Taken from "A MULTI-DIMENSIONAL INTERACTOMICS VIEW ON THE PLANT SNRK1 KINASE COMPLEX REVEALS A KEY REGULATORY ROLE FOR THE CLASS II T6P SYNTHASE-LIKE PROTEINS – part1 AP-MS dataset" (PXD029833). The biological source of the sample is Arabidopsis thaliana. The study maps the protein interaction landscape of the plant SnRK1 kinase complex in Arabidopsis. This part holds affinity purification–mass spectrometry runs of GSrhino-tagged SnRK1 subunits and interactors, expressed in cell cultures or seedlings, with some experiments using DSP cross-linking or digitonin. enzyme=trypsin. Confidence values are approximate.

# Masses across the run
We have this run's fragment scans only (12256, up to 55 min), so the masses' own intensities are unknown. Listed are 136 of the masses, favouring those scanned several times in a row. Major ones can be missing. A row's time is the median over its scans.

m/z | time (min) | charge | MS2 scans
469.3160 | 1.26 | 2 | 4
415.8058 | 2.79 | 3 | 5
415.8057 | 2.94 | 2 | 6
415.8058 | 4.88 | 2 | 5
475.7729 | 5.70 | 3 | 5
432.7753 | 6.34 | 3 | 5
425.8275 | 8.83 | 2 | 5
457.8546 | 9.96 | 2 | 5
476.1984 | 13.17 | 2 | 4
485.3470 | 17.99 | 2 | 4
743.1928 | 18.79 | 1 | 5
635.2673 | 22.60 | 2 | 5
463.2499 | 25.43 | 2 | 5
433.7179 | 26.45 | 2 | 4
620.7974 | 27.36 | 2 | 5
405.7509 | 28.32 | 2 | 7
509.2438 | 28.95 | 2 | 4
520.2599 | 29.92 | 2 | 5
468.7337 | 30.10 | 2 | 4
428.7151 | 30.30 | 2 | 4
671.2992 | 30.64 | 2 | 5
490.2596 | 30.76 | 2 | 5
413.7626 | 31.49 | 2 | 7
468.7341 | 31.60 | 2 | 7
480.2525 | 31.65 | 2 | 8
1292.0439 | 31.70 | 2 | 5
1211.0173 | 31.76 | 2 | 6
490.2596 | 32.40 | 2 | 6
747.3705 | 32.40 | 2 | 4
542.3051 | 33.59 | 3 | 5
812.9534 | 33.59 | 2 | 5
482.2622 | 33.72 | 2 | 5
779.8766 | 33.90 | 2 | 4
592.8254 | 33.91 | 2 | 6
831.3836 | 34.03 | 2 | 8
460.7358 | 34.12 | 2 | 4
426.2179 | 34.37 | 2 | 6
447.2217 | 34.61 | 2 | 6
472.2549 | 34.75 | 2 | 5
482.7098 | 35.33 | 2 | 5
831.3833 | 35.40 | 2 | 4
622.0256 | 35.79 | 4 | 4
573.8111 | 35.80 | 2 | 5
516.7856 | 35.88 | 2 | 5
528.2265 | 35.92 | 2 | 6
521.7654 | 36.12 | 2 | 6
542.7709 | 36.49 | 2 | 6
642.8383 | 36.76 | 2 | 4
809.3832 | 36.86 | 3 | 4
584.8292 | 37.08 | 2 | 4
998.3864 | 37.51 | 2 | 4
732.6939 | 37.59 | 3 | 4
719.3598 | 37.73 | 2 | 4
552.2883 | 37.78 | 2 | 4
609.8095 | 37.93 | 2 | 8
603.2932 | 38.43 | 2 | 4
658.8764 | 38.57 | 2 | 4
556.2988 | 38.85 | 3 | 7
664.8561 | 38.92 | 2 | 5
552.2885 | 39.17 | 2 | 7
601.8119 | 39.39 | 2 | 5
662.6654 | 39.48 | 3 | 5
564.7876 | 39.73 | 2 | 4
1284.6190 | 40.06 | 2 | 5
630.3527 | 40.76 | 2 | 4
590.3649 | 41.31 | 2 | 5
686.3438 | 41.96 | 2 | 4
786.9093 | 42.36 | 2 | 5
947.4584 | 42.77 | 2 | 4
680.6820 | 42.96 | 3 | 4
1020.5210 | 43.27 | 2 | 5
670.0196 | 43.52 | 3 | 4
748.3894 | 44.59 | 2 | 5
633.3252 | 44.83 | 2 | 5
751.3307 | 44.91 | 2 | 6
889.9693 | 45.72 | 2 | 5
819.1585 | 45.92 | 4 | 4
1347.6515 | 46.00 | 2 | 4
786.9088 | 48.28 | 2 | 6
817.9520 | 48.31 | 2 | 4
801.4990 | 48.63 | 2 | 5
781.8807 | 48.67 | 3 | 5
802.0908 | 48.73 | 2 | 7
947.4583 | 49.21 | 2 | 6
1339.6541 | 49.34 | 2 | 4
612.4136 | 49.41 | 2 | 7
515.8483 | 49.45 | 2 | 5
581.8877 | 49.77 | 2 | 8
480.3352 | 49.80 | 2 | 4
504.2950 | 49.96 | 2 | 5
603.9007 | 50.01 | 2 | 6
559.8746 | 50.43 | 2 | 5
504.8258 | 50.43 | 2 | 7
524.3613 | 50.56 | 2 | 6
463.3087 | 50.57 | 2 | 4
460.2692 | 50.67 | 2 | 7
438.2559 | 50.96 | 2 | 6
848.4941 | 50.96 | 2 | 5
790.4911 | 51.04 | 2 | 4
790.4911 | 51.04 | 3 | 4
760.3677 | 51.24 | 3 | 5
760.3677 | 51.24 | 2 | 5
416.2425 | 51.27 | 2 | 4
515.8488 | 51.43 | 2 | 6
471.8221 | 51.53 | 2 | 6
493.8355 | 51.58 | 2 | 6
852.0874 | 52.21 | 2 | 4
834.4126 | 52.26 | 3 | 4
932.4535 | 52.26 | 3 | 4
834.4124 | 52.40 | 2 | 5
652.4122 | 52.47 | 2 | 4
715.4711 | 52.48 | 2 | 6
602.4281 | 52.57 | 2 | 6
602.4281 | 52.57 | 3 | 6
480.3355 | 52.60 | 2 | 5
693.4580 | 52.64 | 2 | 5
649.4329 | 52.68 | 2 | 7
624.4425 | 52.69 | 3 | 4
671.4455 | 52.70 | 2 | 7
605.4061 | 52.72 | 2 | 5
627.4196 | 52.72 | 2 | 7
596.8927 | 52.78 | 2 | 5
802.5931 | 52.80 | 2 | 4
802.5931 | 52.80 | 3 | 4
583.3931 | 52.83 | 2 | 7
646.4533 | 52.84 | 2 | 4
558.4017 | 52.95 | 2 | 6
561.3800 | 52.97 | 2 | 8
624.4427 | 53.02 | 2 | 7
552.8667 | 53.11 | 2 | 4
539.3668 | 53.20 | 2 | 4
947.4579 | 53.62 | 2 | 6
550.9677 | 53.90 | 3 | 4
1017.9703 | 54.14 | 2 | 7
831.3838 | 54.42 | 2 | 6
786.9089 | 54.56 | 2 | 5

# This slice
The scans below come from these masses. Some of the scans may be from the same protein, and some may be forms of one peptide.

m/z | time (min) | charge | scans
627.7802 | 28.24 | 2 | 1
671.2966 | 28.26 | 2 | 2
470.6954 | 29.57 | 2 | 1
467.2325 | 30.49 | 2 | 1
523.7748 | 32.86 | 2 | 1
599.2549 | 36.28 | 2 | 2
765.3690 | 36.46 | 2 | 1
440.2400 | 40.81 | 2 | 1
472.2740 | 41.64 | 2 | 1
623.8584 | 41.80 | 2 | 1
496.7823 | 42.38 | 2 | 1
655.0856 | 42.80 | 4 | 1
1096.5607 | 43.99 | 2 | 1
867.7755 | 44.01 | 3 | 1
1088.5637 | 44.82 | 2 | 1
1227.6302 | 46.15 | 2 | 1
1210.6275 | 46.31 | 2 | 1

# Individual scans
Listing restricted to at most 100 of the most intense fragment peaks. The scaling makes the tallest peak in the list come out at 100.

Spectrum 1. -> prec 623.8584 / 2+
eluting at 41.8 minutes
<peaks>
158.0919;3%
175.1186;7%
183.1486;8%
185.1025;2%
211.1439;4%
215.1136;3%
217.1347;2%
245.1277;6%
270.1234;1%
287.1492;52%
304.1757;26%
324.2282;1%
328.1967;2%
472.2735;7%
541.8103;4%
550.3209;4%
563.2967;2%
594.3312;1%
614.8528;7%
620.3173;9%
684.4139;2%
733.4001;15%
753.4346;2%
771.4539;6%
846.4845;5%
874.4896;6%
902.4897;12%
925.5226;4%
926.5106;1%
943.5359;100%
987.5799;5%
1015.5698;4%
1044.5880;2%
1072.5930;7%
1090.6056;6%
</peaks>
Peaks accounted for:
  158.0919 y1-NH3
  175.1186 y1
  183.1486 internal PI-CO
  211.1439 internal PI
  215.1136 y2-NH3
  287.1492 b2-NH3
  304.1757 b2
  324.2282 internal PIL
  328.1967 y3-NH3
  472.2735 y9(2+)
  541.8103 y10-NH3(2+)
  550.3209 y10(2+)
  563.2967 y5
  614.8528 p-H2O(2+)
  620.3173 y6
  684.4139 b6
  733.4001 y7
  753.4346 b7-H2O
  771.4539 b7
  846.4845 y8
  874.4896 a8
  902.4897 b8
  925.5226 y9-H2O
  926.5106 y9-NH3
  943.5359 y9
  987.5799 a9
  1015.5698 b9
  1072.5930 b10
ID: FRPILGSMLGR [99%]
From: SUPPRESSOR-OF-WHITE-APRICOT/SURP RNA-binding domain containing protein 1 (SWAP1, O49570)

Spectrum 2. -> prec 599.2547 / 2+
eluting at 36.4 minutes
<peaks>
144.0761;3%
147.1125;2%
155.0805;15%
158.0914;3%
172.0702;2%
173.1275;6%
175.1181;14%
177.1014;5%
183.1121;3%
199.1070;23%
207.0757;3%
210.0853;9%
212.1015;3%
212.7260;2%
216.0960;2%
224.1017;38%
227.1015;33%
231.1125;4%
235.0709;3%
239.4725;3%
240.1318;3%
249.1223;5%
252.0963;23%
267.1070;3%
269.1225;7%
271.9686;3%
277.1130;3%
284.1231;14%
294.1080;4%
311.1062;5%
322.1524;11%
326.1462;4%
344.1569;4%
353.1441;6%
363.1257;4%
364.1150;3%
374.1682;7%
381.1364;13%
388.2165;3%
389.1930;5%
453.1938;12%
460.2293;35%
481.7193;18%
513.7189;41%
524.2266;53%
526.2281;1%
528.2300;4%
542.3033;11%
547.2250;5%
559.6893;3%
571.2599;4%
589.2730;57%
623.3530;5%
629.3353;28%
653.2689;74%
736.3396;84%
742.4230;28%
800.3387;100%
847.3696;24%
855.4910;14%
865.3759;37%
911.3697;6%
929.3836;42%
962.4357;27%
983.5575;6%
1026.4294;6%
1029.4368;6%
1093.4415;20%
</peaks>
Peaks accounted for:
  144.0761 a2
  158.0914 y1-NH3
  172.0702 b2
  175.1181 y1
  252.0963 b3-NH3
  269.1225 b3
  284.1231 internal GPE
  322.1524 y2
  374.1682 internal PEF
  381.1364 b4-NH3
  389.1930 y3-CH4SO
  453.1938 y3
  460.2293 y4-CH4SO
  481.7193 y8-CH4SO(2+)
  513.7189 y8(2+)
  524.2266 y4
  589.2730 y5-CH4SO
  653.2689 y5
  736.3396 y6-CH4SO
  800.3387 y6
  865.3759 y7-CH4SO
  911.3697 y7-H2O
  929.3836 y7
  962.4357 y8-CH4SO
  1026.4294 y8
ID: NGPEFEAMM(ox)R [95%]
From: SUPPRESSOR-OF-WHITE-APRICOT/SURP RNA-binding domain containing protein 1 (SWAP1, O49570)

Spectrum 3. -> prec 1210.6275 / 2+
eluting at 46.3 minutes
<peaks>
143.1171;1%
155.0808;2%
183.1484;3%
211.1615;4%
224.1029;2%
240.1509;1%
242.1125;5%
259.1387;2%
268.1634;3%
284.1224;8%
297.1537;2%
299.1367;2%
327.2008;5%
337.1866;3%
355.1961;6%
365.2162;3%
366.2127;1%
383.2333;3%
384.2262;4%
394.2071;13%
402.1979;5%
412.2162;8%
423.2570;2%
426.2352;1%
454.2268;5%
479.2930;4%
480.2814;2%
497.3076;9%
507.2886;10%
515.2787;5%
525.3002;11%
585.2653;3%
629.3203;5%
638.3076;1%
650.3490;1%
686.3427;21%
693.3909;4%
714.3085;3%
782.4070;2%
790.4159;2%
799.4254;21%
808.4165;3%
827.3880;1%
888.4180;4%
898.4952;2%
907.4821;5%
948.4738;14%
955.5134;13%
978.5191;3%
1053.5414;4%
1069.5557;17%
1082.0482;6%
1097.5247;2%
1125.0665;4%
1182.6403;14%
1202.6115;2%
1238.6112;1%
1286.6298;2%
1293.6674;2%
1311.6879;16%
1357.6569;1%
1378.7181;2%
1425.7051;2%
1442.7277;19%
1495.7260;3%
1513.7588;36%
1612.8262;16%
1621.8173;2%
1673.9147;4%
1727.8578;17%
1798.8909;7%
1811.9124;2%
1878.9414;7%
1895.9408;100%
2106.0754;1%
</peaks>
Peaks accounted for:
  143.1171 a2
  155.0808 internal GP
  224.1029 internal SGP-H2O
  242.1125 internal SGP
  268.1634 internal GPL
  284.1224 internal PAD
  297.1537 b4-H2O
  327.2008 internal GVLG
  355.1961 internal LSGP
  365.2162 internal GPLP
  394.2071 b5-H2O
  402.1979 y4
  412.2162 b5
  454.2268 internal PADVA
  497.3076 a6
  507.2886 b6-H2O
  515.2787 y5
  525.3002 b6
  585.2653 internal PADVAM
  629.3203 y6
  686.3427 y7
  693.3909 b8
  782.4070 y8-NH3
  799.4254 y8
  808.4165 b9
  898.4952 y9
  907.4821 b10
  948.4738 y19(2+)
  955.5134 y10
  978.5191 b11
  1053.5414 y21(2+)
  1069.5557 y11
  1082.0482 y22(2+)
  1182.6403 y12
  1238.6112 b13
  1293.6674 y13-H2O
  1311.6879 y13
  1425.7051 y14-NH3
  1442.7277 y14
  1513.7588 y15
  1612.8262 y16
  1621.8173 b17
  1727.8578 y17
  1798.8909 y18
  1895.9408 y19
  2106.0754 y21
ID: GLSGPLPADVAMELNGVLGNLN(-nh3)GTK [70%]
From: SUPPRESSOR-OF-WHITE-APRICOT/SURP RNA-binding domain containing protein 1 (SWAP1, O49570), if the peptide is right

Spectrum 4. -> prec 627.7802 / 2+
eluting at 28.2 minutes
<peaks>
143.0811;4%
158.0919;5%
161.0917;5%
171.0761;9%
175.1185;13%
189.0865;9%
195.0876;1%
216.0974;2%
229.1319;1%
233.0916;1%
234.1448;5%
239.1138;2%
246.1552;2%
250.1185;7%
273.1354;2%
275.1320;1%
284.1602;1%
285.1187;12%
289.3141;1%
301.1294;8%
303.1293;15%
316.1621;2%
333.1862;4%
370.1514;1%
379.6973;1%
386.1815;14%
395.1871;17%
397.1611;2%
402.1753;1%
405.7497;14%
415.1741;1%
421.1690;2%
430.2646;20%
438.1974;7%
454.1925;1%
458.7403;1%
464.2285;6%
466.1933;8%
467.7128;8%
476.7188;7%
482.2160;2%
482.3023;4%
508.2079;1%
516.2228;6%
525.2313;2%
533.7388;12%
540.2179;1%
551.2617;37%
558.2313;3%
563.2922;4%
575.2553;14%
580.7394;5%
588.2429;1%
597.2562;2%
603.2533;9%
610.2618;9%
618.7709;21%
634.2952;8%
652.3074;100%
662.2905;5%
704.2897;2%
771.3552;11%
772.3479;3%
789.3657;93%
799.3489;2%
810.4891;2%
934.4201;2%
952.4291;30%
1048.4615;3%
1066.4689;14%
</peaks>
Peaks accounted for:
  158.0919 y1-NH3
  161.0917 a2
  171.0761 b2-H2O
  175.1185 y1
  189.0865 b2
  216.0974 internal TN
  229.1319 y2-NH3
  239.1138 internal HT
  246.1552 y2
  273.1354 internal YH-CO
  275.1320 a3
  285.1187 b3-H2O
  301.1294 internal YH
  303.1293 b3
  316.1621 y3-NH3
  333.1862 y3
  386.1815 y7-H2O(2+)
  395.1871 y7(2+)
  402.1753 internal YHT
  415.1741 internal NYH
  438.1974 a4
  464.2285 y4
  466.1933 b4
  467.7128 y8-H2O(2+)
  476.7188 y8(2+)
  516.2228 internal TNYH
  525.2313 y9-NH3(2+)
  533.7388 y9(2+)
  551.2617 y5
  575.2553 y10-H2O(2+)
  603.2533 b5
  618.7709 p-H2O(2+)
  634.2952 y6-H2O
  652.3074 y6
  771.3552 y7-H2O
  772.3479 y7-NH3
  789.3657 y7
  934.4201 y8-H2O
  952.4291 y8
  1048.4615 y9-H2O
  1066.4689 y9
ID: STNYHTSMSAR [99%]
From: SUPPRESSOR-OF-WHITE-APRICOT/SURP RNA-binding domain containing protein 1 (SWAP1, O49570)

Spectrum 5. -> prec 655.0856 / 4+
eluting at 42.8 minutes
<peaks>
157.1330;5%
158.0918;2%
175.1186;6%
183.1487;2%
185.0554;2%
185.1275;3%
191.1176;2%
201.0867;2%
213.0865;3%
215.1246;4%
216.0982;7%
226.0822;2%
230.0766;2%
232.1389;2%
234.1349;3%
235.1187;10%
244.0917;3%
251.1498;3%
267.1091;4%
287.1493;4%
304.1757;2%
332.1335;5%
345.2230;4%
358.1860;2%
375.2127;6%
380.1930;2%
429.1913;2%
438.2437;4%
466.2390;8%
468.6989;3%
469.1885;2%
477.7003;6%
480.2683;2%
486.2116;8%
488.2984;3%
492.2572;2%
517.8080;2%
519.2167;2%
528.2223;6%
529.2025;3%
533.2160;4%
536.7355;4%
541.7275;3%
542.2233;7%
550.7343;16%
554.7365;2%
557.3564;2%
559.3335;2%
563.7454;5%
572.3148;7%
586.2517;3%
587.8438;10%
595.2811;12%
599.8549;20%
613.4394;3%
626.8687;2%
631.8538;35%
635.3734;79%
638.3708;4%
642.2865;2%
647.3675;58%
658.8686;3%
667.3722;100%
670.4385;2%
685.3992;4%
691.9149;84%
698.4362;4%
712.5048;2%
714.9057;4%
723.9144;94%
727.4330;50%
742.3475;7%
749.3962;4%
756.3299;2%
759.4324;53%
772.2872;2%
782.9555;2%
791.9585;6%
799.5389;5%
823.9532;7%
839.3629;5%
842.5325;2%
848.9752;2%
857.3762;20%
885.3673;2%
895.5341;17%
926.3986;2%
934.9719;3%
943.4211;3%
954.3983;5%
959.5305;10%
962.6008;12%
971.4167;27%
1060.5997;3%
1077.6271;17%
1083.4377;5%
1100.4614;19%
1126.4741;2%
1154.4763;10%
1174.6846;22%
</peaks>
Peaks accounted for:
  157.1330 internal AL-CO
  158.0918 y1-NH3
  175.1186 y1
  185.1275 internal AL
  201.0867 internal EA
  216.0982 b2
  226.0822 internal NE-H2O
  230.0766 internal DN
  232.1389 y2
  244.0917 internal NE
  251.1498 internal LH
  267.1091 internal HE
  304.1757 internal FR
  345.2230 y3
  375.2127 internal AFR
  380.1930 internal LHE
  429.1913 b7(2+)
  438.2437 a4
  466.2390 b4
  477.7003 b8-NH3(2+)
  480.2683 y9(2+)
  486.2116 b8(2+)
  488.2984 internal LAFR
  492.2572 y4
  529.2025 internal HEFD
  541.7275 b9-H2O(2+)
  542.2233 b9-NH3(2+)
  550.7343 b9(2+)
  572.3148 y6-CH4SO
  586.2517 b10(2+)
  595.2811 b5
  599.8549 y11-CH4SO(2+)
  631.8538 y11(2+)
  635.3734 y12-CH4SO(2+)
  667.3722 y12(2+)
  685.3992 y7-CH4SO
  691.9149 y13-CH4SO(2+)
  714.9057 y13-H2O(2+)
  723.9144 y13(2+)
  727.4330 y14-CH4SO(2+)
  742.3475 b6
  749.3962 y7
  759.4324 y14(2+)
  791.9585 y15-CH4SO(2+)
  823.9532 y15(2+)
  839.3629 b7-H2O
  857.3762 b7
  895.5341 y9-CH4SO
  934.9719 b16(2+)
  943.4211 a8
  954.3983 b8-NH3
  959.5305 y9
  971.4167 b8
  1083.4377 b9-NH3
  1100.4614 b9
  1154.4763 b10-NH3
ID: TNLHEFDNEALAFRPILGSM(ox)LGR [99%]
From: SUPPRESSOR-OF-WHITE-APRICOT/SURP RNA-binding domain containing protein 1 (SWAP1, O49570)

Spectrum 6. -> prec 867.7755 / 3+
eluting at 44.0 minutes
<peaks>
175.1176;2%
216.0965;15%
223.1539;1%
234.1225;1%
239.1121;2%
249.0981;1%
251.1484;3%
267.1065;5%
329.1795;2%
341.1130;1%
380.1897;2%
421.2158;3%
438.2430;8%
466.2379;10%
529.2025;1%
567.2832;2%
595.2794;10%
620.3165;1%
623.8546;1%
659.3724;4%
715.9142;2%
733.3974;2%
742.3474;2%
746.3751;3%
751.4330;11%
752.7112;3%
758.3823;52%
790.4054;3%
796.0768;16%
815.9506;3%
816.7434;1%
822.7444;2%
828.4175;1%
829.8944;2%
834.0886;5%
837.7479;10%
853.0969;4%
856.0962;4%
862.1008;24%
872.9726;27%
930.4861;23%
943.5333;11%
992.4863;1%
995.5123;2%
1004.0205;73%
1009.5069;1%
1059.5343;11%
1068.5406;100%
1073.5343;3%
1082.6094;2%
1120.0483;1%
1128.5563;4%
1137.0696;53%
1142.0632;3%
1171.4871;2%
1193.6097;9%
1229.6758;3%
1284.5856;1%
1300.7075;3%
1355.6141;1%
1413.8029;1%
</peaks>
Compared with scan 5, the neutral mass is about 16.01 Da lighter. The peaks in common include scan 5's b2, b4, b5, b6 and y1. Shifted by that mass, divided by the ion's charge: that scan's y7 to 733.3974, y9 to 943.5333, y11(2+) to 623.8546, y12(2+) to 659.3724, y13(2+) to 715.9142.
Peaks accounted for:
  175.1176 y1
  216.0965 b2
  223.1539 internal LH-CO
  239.1121 internal HE-CO
  249.0981 internal HE-H2O
  251.1484 internal LH
  267.1065 internal HE
  329.1795 b3
  380.1897 internal LHE
  438.2430 a4
  466.2379 b4
  529.2025 internal HEFD
  567.2832 a5
  595.2794 b5
  620.3165 y6
  623.8546 y11(2+)
  659.3724 y12(2+)
  715.9142 y13(2+)
  733.3974 y7
  742.3474 b6
  751.4330 y14(2+)
  758.3823 y20(3+)
  796.0768 y21(3+)
  815.9506 y15(2+)
  829.8944 b14(2+)
  834.0886 y22(3+)
  862.1008 p-NH3(3+)
  872.9726 y16(2+)
  930.4861 y17(2+)
  943.5333 y9
  995.5123 y18-NH3(2+)
  1004.0205 y18(2+)
  1059.5343 y19-H2O(2+)
  1068.5406 y19(2+)
  1082.6094 y10-NH3
  1120.0483 b20-H2O(2+)
  1128.5563 y20-NH3(2+)
  1137.0696 y20(2+)
  1171.4871 b10
  1193.6097 y21(2+)
  1229.6758 y11-NH3
  1284.5856 b11
  1300.7075 y12-NH3
  1355.6141 b12
  1413.8029 y13-NH3
ID: TNLHEFDNEALAFRPILGSMLGR [99%]
From: SUPPRESSOR-OF-WHITE-APRICOT/SURP RNA-binding domain containing protein 1 (SWAP1, O49570)

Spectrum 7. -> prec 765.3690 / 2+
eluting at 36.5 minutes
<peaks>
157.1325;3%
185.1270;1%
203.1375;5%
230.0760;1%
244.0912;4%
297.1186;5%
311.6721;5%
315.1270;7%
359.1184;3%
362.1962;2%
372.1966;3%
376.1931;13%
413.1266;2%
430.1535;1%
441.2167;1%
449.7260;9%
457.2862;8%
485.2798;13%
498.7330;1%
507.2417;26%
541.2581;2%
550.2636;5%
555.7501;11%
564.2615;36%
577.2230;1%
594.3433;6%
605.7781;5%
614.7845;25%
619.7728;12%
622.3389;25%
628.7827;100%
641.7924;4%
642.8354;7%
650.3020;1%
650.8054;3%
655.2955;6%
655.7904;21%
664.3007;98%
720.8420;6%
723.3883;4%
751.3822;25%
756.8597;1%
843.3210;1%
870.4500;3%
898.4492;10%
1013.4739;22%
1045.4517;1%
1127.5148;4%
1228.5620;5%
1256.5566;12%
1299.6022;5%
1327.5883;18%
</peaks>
Peaks accounted for:
  185.1270 y2-H2O
  203.1375 y2
  230.0760 internal DN
  244.0912 internal NE
  297.1186 internal NEA-H2O
  315.1270 internal NEA
  359.1184 internal DNE
  372.1966 b3
  376.1931 b6(2+)
  430.1535 internal DNEA
  441.2167 b7-NH3(2+)
  449.7260 b7(2+)
  457.2862 a4
  485.2798 b4
  507.2417 b8(2+)
  555.7501 b9-NH3(2+)
  564.2615 b9(2+)
  594.3433 a5
  619.7728 b10-H2O(2+)
  622.3389 b5
  628.7827 b10(2+)
  655.2955 b11-H2O(2+)
  655.7904 b11-NH3(2+)
  664.3007 b11(2+)
  720.8420 b12(2+)
  723.3883 a6
  751.3822 b6
  756.8597 p-NH3(2+)
  870.4500 a7
  898.4492 b7
  1013.4739 b8
  1045.4517 y9
  1127.5148 b9
  1228.5620 a10
  1256.5566 b10
  1299.6022 a11
  1327.5883 b11
ID: RTNLHEFDNEALA [99%]
From: SUPPRESSOR-OF-WHITE-APRICOT/SURP RNA-binding domain containing protein 1 (SWAP1, O49570)

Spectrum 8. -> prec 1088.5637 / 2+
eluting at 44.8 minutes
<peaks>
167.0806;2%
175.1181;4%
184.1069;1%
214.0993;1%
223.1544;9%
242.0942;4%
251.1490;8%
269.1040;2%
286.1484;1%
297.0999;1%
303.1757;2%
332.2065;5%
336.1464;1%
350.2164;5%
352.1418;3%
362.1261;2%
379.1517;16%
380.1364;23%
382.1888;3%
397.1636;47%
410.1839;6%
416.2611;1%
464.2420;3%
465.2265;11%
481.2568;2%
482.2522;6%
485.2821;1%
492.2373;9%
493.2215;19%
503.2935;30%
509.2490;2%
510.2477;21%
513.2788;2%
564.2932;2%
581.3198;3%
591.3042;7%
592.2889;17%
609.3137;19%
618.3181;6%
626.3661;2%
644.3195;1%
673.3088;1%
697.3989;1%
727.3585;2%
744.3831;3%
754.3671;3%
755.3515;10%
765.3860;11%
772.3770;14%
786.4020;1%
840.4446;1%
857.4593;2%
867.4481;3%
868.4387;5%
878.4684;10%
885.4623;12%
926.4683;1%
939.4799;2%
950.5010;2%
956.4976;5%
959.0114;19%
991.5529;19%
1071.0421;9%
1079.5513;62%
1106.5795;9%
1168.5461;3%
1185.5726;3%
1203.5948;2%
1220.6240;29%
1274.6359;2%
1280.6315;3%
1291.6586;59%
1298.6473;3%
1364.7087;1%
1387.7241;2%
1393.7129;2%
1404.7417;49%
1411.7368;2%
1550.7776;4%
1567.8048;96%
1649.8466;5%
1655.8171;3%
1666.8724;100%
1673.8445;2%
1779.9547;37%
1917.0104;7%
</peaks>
Peaks accounted for:
  175.1181 y1
  223.1544 internal HI-CO
  242.0942 b2-H2O
  251.1490 internal HI
  269.1040 internal MH
  286.1484 y2-NH3
  303.1757 y2
  350.2164 internal HIV
  379.1517 b3-H2O
  380.1364 b3-NH3
  382.1888 internal MHI
  397.1636 b3
  416.2611 y3
  481.2568 internal MHIV
  482.2522 a4
  485.2821 y4-H2O
  492.2373 b4-H2O
  493.2215 b4-NH3
  503.2935 y4
  510.2477 b4
  513.2788 internal HIVY
  581.3198 a5
  591.3042 b5-H2O
  592.2889 b5-NH3
  609.3137 b5
  618.3181 y5
  744.3831 a6
  754.3671 b6-H2O
  755.3515 b6-NH3
  765.3860 y6
  772.3770 b6
  867.4481 b7-H2O
  868.4387 b7-NH3
  878.4684 y7
  885.4623 b7
  939.4799 b8-NH3
  950.5010 y16-NH3(2+)
  956.4976 b8
  959.0114 y16(2+)
  991.5529 y8
  1079.5513 p-H2O(2+)
  1106.5795 y9
  1168.5461 b10-NH3
  1185.5726 b10
  1203.5948 y10-NH3
  1220.6240 y10
  1274.6359 y11-NH3
  1280.6315 b11-H2O
  1291.6586 y11
  1298.6473 b11
  1387.7241 y12-NH3
  1393.7129 b12-H2O
  1404.7417 y12
  1411.7368 b12
  1550.7776 y13-NH3
  1567.8048 y13
  1649.8466 y14-NH3
  1655.8171 b14-H2O
  1666.8724 y14
  1779.9547 y15
  1917.0104 y16
ID: QMHIVYLANDILFDSLQR [99%]
From: SUPPRESSOR-OF-WHITE-APRICOT/SURP RNA-binding domain containing protein 1 (SWAP1, O49570)

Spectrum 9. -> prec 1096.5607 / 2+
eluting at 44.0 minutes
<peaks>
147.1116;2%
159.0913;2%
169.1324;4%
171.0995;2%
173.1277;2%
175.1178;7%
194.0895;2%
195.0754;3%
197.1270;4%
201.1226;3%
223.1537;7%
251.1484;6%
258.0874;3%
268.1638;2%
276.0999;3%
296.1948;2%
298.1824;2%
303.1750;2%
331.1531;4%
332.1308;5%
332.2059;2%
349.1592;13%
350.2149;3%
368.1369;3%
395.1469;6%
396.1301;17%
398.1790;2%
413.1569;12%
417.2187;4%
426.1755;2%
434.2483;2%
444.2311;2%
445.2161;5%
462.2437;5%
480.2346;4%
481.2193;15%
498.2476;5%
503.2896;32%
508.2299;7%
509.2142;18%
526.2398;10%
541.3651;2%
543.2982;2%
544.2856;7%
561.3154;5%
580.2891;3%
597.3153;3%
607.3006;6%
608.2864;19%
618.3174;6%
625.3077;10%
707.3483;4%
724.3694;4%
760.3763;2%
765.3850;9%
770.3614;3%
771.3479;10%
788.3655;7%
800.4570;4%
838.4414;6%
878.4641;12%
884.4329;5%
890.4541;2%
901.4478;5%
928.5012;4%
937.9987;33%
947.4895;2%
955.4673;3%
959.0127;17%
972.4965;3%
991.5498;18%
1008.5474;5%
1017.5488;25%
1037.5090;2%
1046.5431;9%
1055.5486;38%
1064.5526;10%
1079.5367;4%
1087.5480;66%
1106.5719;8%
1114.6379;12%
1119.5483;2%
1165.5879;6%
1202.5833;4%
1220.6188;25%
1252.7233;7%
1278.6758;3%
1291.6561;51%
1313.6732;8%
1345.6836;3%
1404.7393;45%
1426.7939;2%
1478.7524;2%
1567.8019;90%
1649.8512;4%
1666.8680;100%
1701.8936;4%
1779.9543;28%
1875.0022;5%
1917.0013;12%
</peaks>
Relative to scan 8, this peptide measures about 15.99 Da heavier. Recurring here: scan 8's y10, y11, y12, y13, y14, y15, y16 and y16(2+). Moved by the same mass: that scan's b3 to 413.1569, b4 to 526.2398, b5 to 625.3077, b6 to 788.3655, b7 to 901.4478.
Peaks accounted for:
  173.1277 internal SL-CO
  175.1178 y1
  201.1226 internal SL
  223.1537 internal HI-CO
  251.1484 internal HI
  258.0874 b2-H2O
  276.0999 b2
  303.1750 y2
  349.1592 b3-CH4SO
  350.2149 internal HIV
  395.1469 b3-H2O
  396.1301 b3-NH3
  413.1569 b3
  462.2437 b4-CH4SO
  498.2476 a4
  503.2896 y4
  508.2299 b4-H2O
  509.2142 b4-NH3
  526.2398 b4
  597.3153 a5
  607.3006 b5-H2O
  608.2864 b5-NH3
  618.3174 y5
  625.3077 b5
  724.3694 b6-CH4SO
  760.3763 a6
  765.3850 y6
  770.3614 b6-H2O
  771.3479 b6-NH3
  788.3655 b6
  878.4641 y7
  884.4329 b7-NH3
  901.4478 b7
  955.4673 b8-NH3
  959.0127 y16(2+)
  972.4965 b8
  991.5498 y8
  1064.5526 p-CH4SO(2+)
  1087.5480 p-H2O(2+)
  1106.5719 y9
  1220.6188 y10
  1291.6561 y11
  1404.7393 y12
  1567.8019 y13
  1649.8512 y14-NH3
  1666.8680 y14
  1779.9543 y15
  1917.0013 y16
ID: QM(ox)HIVYLANDILFDSLQR [99%]
From: SUPPRESSOR-OF-WHITE-APRICOT/SURP RNA-binding domain containing protein 1 (SWAP1, O49570)

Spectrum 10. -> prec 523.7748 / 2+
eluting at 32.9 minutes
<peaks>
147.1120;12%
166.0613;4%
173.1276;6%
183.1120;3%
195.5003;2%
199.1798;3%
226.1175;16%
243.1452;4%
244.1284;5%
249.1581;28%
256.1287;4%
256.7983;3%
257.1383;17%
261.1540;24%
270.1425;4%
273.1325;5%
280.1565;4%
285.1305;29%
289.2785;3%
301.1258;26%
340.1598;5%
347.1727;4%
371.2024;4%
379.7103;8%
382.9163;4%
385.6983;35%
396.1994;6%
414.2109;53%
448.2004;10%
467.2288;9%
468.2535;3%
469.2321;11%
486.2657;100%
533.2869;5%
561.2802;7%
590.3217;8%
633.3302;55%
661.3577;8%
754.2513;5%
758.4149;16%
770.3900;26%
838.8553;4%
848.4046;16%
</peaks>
Peaks accounted for:
  147.1120 y1
  226.1175 internal PQ
  243.1452 y2-H2O
  244.1284 y2-NH3
  249.1581 a2
  257.1383 internal HF-CO
  261.1540 y2
  273.1325 internal YH-CO
  285.1305 internal HF
  301.1258 internal YH
  340.1598 internal PQN
  371.2024 y3-H2O
  385.6983 y6(2+)
  396.1994 b3-H2O
  414.2109 b3
  467.2288 y7(2+)
  468.2535 y4-H2O
  486.2657 y4
  533.2869 a4
  561.2802 b4
  633.3302 y5
  770.3900 y6
ID: IYHFPQNK [99%]
From: SUPPRESSOR-OF-WHITE-APRICOT/SURP RNA-binding domain containing protein 1 (SWAP1, O49570)

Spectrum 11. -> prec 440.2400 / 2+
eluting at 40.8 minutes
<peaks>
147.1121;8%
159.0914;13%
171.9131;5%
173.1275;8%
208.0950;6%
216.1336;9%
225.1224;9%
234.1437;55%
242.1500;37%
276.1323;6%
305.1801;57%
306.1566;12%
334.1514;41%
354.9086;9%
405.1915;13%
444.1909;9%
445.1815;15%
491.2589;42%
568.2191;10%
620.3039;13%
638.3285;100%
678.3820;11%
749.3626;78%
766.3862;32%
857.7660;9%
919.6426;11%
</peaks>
Peaks accounted for:
  147.1121 y1
  159.0914 imm(W)
  216.1336 y2-H2O
  225.1224 b2-NH3
  234.1437 y2
  242.1500 b2
  276.1323 internal QF
  305.1801 y3
  306.1566 internal FW-CO
  334.1514 internal FW
  405.1915 internal FWA
  491.2589 y4
  638.3285 y5
  749.3626 y6-NH3
  766.3862 y6
ID: LQFWASK [99%]
From: SUPPRESSOR-OF-WHITE-APRICOT/SURP RNA-binding domain containing protein 1 (SWAP1, O49570)

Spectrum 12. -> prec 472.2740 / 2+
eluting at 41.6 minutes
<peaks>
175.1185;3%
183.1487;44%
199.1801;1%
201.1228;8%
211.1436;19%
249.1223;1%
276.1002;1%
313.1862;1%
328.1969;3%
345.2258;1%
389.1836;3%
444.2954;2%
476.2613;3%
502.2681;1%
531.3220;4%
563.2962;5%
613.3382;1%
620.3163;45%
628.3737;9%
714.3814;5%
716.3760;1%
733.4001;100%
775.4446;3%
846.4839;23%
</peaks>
Relative to scan 1, this peptide measures about 303.17 Da lighter. The peaks in common include that scan's y1, y5, y6, y7 and y8.
Peaks accounted for:
  175.1185 y1
  183.1487 a2
  211.1436 b2
  276.1002 internal GSM
  328.1969 y3-NH3
  345.2258 y3
  389.1836 internal LGSM
  476.2613 y4
  563.2962 y5
  620.3163 y6
  716.3760 y7-NH3
  733.4001 y7
  846.4839 y8
ID: PILGSMLGR [99%]
From: SUPPRESSOR-OF-WHITE-APRICOT/SURP RNA-binding domain containing protein 1 (SWAP1, O49570)

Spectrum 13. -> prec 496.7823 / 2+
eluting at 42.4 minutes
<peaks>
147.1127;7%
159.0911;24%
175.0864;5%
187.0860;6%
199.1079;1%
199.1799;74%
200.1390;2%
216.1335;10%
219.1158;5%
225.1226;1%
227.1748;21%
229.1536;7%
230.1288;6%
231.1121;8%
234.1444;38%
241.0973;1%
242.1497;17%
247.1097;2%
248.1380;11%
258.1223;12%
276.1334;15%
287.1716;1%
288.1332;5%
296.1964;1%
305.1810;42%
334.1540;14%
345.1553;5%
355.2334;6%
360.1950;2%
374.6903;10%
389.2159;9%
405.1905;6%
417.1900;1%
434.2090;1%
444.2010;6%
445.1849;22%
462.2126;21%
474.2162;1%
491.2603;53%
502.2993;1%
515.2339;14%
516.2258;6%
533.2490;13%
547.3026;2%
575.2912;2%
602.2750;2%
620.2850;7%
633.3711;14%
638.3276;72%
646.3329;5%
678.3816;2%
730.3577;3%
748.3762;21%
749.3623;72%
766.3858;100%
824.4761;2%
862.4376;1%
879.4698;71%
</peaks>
Relative to scan 11, the neutral mass is about 113.08 Da heavier. The peaks in common include scan 11's y1, y2, y3, y4, y5 and y6. Moved by the same mass: scan 11's b2 to 355.2334 (b3 here).
Peaks accounted for:
  147.1127 y1
  159.0911 imm(W)
  199.1799 a2
  216.1335 y2-H2O
  227.1748 b2
  230.1288 internal WA-CO
  234.1444 y2
  242.1497 internal LQ
  248.1380 internal QF-CO
  258.1223 internal WA
  276.1334 internal QF
  287.1716 y3-H2O
  305.1810 y3
  334.1540 internal FW
  345.1553 internal WAS
  355.2334 b3
  374.6903 y6-H2O(2+)
  389.2159 internal LQF
  405.1905 internal FWA
  462.2126 internal QFW
  491.2603 y4
  502.2993 b4
  533.2490 internal QFWA
  638.3276 y5
  748.3762 y6-H2O
  749.3623 y6-NH3
  766.3858 y6
  862.4376 y7-NH3
  879.4698 y7
ID: ILQFWASK [99%]
From: SUPPRESSOR-OF-WHITE-APRICOT/SURP RNA-binding domain containing protein 1 (SWAP1, O49570)

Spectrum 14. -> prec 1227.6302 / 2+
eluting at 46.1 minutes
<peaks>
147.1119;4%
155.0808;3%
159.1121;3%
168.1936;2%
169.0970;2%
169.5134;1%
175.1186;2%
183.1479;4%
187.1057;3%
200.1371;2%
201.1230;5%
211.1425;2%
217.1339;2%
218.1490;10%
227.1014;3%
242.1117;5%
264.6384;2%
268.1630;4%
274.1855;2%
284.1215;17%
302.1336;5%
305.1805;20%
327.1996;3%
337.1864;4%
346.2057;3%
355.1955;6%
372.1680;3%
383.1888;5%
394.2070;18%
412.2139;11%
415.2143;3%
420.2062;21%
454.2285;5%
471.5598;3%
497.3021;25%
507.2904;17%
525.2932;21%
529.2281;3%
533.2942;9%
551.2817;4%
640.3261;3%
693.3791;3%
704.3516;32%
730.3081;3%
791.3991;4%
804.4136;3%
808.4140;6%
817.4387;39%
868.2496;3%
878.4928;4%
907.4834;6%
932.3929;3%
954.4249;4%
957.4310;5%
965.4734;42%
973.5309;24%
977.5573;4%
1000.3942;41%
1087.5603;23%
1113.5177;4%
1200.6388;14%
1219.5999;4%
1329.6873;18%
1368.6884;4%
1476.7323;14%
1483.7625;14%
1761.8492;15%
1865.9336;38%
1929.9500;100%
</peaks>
Peaks accounted for:
  147.1119 y1
  155.0808 internal GP
  169.0970 internal PA
  183.1479 internal PL-CO
  201.1230 internal LS
  211.1425 internal PL
  242.1117 internal SGP
  268.1630 internal GPL
  284.1215 internal PAD
  305.1805 y3
  327.1996 internal GVLG
  355.1955 internal LSGP
  383.1888 internal PADV
  394.2070 b5-H2O
  412.2139 b5
  420.2062 y4
  454.2285 internal PADVA
  497.3021 a6
  507.2904 b6-H2O
  525.2932 b6
  533.2942 y5
  693.3791 b8
  704.3516 y7
  808.4140 b9
  817.4387 y8
  907.4834 b10
  965.4734 y19(2+)
  973.5309 y10
  1087.5603 y11
  1200.6388 y12
  1329.6873 y13
  1476.7323 y14
  1483.7625 y15-CH4SO
  1761.8492 y17
  1929.9500 y19
ID: GLSGPLPADVAM(ox)ELNGVLGNLN(deam)GTK [98%]
From: SUPPRESSOR-OF-WHITE-APRICOT/SURP RNA-binding domain containing protein 1 (SWAP1, O49570)

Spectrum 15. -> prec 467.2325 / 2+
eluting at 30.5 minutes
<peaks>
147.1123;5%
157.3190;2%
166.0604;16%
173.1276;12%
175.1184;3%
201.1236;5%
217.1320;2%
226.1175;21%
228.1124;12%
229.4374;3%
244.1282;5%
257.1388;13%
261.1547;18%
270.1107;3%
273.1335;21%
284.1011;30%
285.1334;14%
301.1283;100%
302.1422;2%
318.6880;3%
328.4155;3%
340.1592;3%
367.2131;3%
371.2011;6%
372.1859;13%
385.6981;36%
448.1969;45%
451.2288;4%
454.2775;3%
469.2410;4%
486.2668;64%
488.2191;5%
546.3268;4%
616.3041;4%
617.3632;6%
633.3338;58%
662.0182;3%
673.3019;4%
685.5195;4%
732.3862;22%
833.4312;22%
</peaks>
Relative to scan 10, the neutral mass is about 113.08 Da lighter. The peaks in common include scan 10's y1, y2, y4, y5 and y6(2+). Moved by the same mass: that scan's b3 to 301.1283 (b2 here), b4 to 448.1969 (b3 here).
Peaks accounted for:
  147.1123 y1
  226.1175 internal PQ
  244.1282 y2-NH3
  257.1388 internal HF-CO
  261.1547 y2
  285.1334 internal HF
  301.1283 b2
  340.1592 internal PQN
  371.2011 y3-H2O
  372.1859 y3-NH3
  385.6981 y6(2+)
  448.1969 b3
  469.2410 y4-NH3
  486.2668 y4
  616.3041 y5-NH3
  633.3338 y5
  673.3019 b5
ID: YHFPQNK [99%]
From: SUPPRESSOR-OF-WHITE-APRICOT/SURP RNA-binding domain containing protein 1 (SWAP1, O49570)

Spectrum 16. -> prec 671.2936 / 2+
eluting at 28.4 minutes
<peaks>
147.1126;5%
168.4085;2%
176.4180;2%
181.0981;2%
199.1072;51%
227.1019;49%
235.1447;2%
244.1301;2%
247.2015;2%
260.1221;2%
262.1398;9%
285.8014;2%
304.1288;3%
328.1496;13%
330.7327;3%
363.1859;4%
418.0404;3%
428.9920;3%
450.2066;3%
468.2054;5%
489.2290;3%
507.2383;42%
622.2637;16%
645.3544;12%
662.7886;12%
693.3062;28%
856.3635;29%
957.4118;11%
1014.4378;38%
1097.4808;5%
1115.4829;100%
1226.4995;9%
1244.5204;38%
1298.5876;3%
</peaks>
Peaks accounted for:
  147.1126 y1
  199.1072 a2
  227.1019 b2
  244.1301 y2-H2O
  260.1221 internal TGT
  262.1398 y2
  328.1496 b3
  363.1859 y3
  468.2054 b5-H2O
  489.2290 y5-H2O
  507.2383 y5
  622.2637 y6
  693.3062 y7
  856.3635 y8
  957.4118 y9
  1014.4378 y10
  1097.4808 y11-H2O
  1115.4829 y11
  1226.4995 y12-H2O
  1244.5204 y12
ID: PETGTYADGSTDK [99%]
From: SUPPRESSOR-OF-WHITE-APRICOT/SURP RNA-binding domain containing protein 1 (SWAP1, O49570)

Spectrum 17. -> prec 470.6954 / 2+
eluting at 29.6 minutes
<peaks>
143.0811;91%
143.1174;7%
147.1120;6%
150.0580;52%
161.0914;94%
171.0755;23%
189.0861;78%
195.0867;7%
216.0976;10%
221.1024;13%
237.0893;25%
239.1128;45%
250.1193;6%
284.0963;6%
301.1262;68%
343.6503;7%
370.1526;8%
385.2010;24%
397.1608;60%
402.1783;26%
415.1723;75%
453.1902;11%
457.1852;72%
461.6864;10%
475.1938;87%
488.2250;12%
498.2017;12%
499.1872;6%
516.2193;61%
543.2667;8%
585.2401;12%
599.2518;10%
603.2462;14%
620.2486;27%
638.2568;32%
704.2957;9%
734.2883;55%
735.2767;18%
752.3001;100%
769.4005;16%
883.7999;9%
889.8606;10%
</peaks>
Relative to scan 4, the neutral mass is about 314.17 Da lighter. Recurring here: that scan's b2 and b5. Shifted by that mass: scan 4's y4 to 150.0580 (y1 here), y5 to 237.0893 (y2 here), y7 to 475.1938 (y4 here), y8 to 638.2568 (y5 here), y9 to 752.3001 (y6 here).
Peaks accounted for:
  150.0580 y1
  161.0914 a2
  171.0755 b2-H2O
  189.0861 b2
  216.0976 internal TN
  221.1024 internal HT-H2O
  237.0893 y2
  239.1128 internal HT
  301.1262 internal YH
  343.6503 b6-H2O(2+)
  402.1783 internal YHT
  415.1723 internal NYH
  457.1852 y4-H2O
  461.6864 p-H2O(2+)
  475.1938 y4
  516.2193 internal TNYH
  585.2401 b5-H2O
  603.2462 b5
  620.2486 y5-H2O
  638.2568 y5
  704.2957 b6
  734.2883 y6-H2O
  735.2767 y6-NH3
  752.3001 y6
ID: STNYHTSM [99%]
From: SUPPRESSOR-OF-WHITE-APRICOT/SURP RNA-binding domain containing protein 1 (SWAP1, O49570)

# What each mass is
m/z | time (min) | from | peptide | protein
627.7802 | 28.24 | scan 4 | STNYHTSMSAR | SWAP1
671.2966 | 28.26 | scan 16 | PETGTYADGSTDK | SWAP1
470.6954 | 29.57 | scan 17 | STNYHTSM | SWAP1
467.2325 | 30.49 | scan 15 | YHFPQNK | SWAP1
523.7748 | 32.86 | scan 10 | IYHFPQNK | SWAP1
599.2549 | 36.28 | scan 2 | NGPEFEAMM(ox)R | SWAP1
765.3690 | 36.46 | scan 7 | RTNLHEFDNEALA | SWAP1
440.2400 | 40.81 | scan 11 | LQFWASK | SWAP1
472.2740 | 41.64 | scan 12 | PILGSMLGR | SWAP1
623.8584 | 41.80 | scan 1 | FRPILGSMLGR | SWAP1
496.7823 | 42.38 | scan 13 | ILQFWASK | SWAP1
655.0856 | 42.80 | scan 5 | TNLHEFDNEALAFRPILGSM(ox)LGR | SWAP1
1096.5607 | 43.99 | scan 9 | QM(ox)HIVYLANDILFDSLQR | SWAP1
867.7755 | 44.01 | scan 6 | TNLHEFDNEALAFRPILGSMLGR | SWAP1
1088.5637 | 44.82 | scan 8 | QMHIVYLANDILFDSLQR | SWAP1
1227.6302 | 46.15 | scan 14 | GLSGPLPADVAM(ox)ELNGVLGNLN(deam)GTK | SWAP1
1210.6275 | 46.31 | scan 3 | GLSGPLPADVAMELNGVLGNLN(-nh3)GTK (uncertain) | SWAP1, if the peptide is right

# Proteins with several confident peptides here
- Scans 1, 2, 4, 5, 6, 7, 8, 9, 10, 11, 12, 13, 14, 15, 16 and 17: 14 peptides of SUPPRESSOR-OF-WHITE-APRICOT/SURP RNA-binding domain containing protein 1 (SWAP1, O49570). These scans cover residues 140-149, 262-286, 323-372, 382-389, 591-603 and 636-646 of its 650 residues. Scan 3 may belong here too.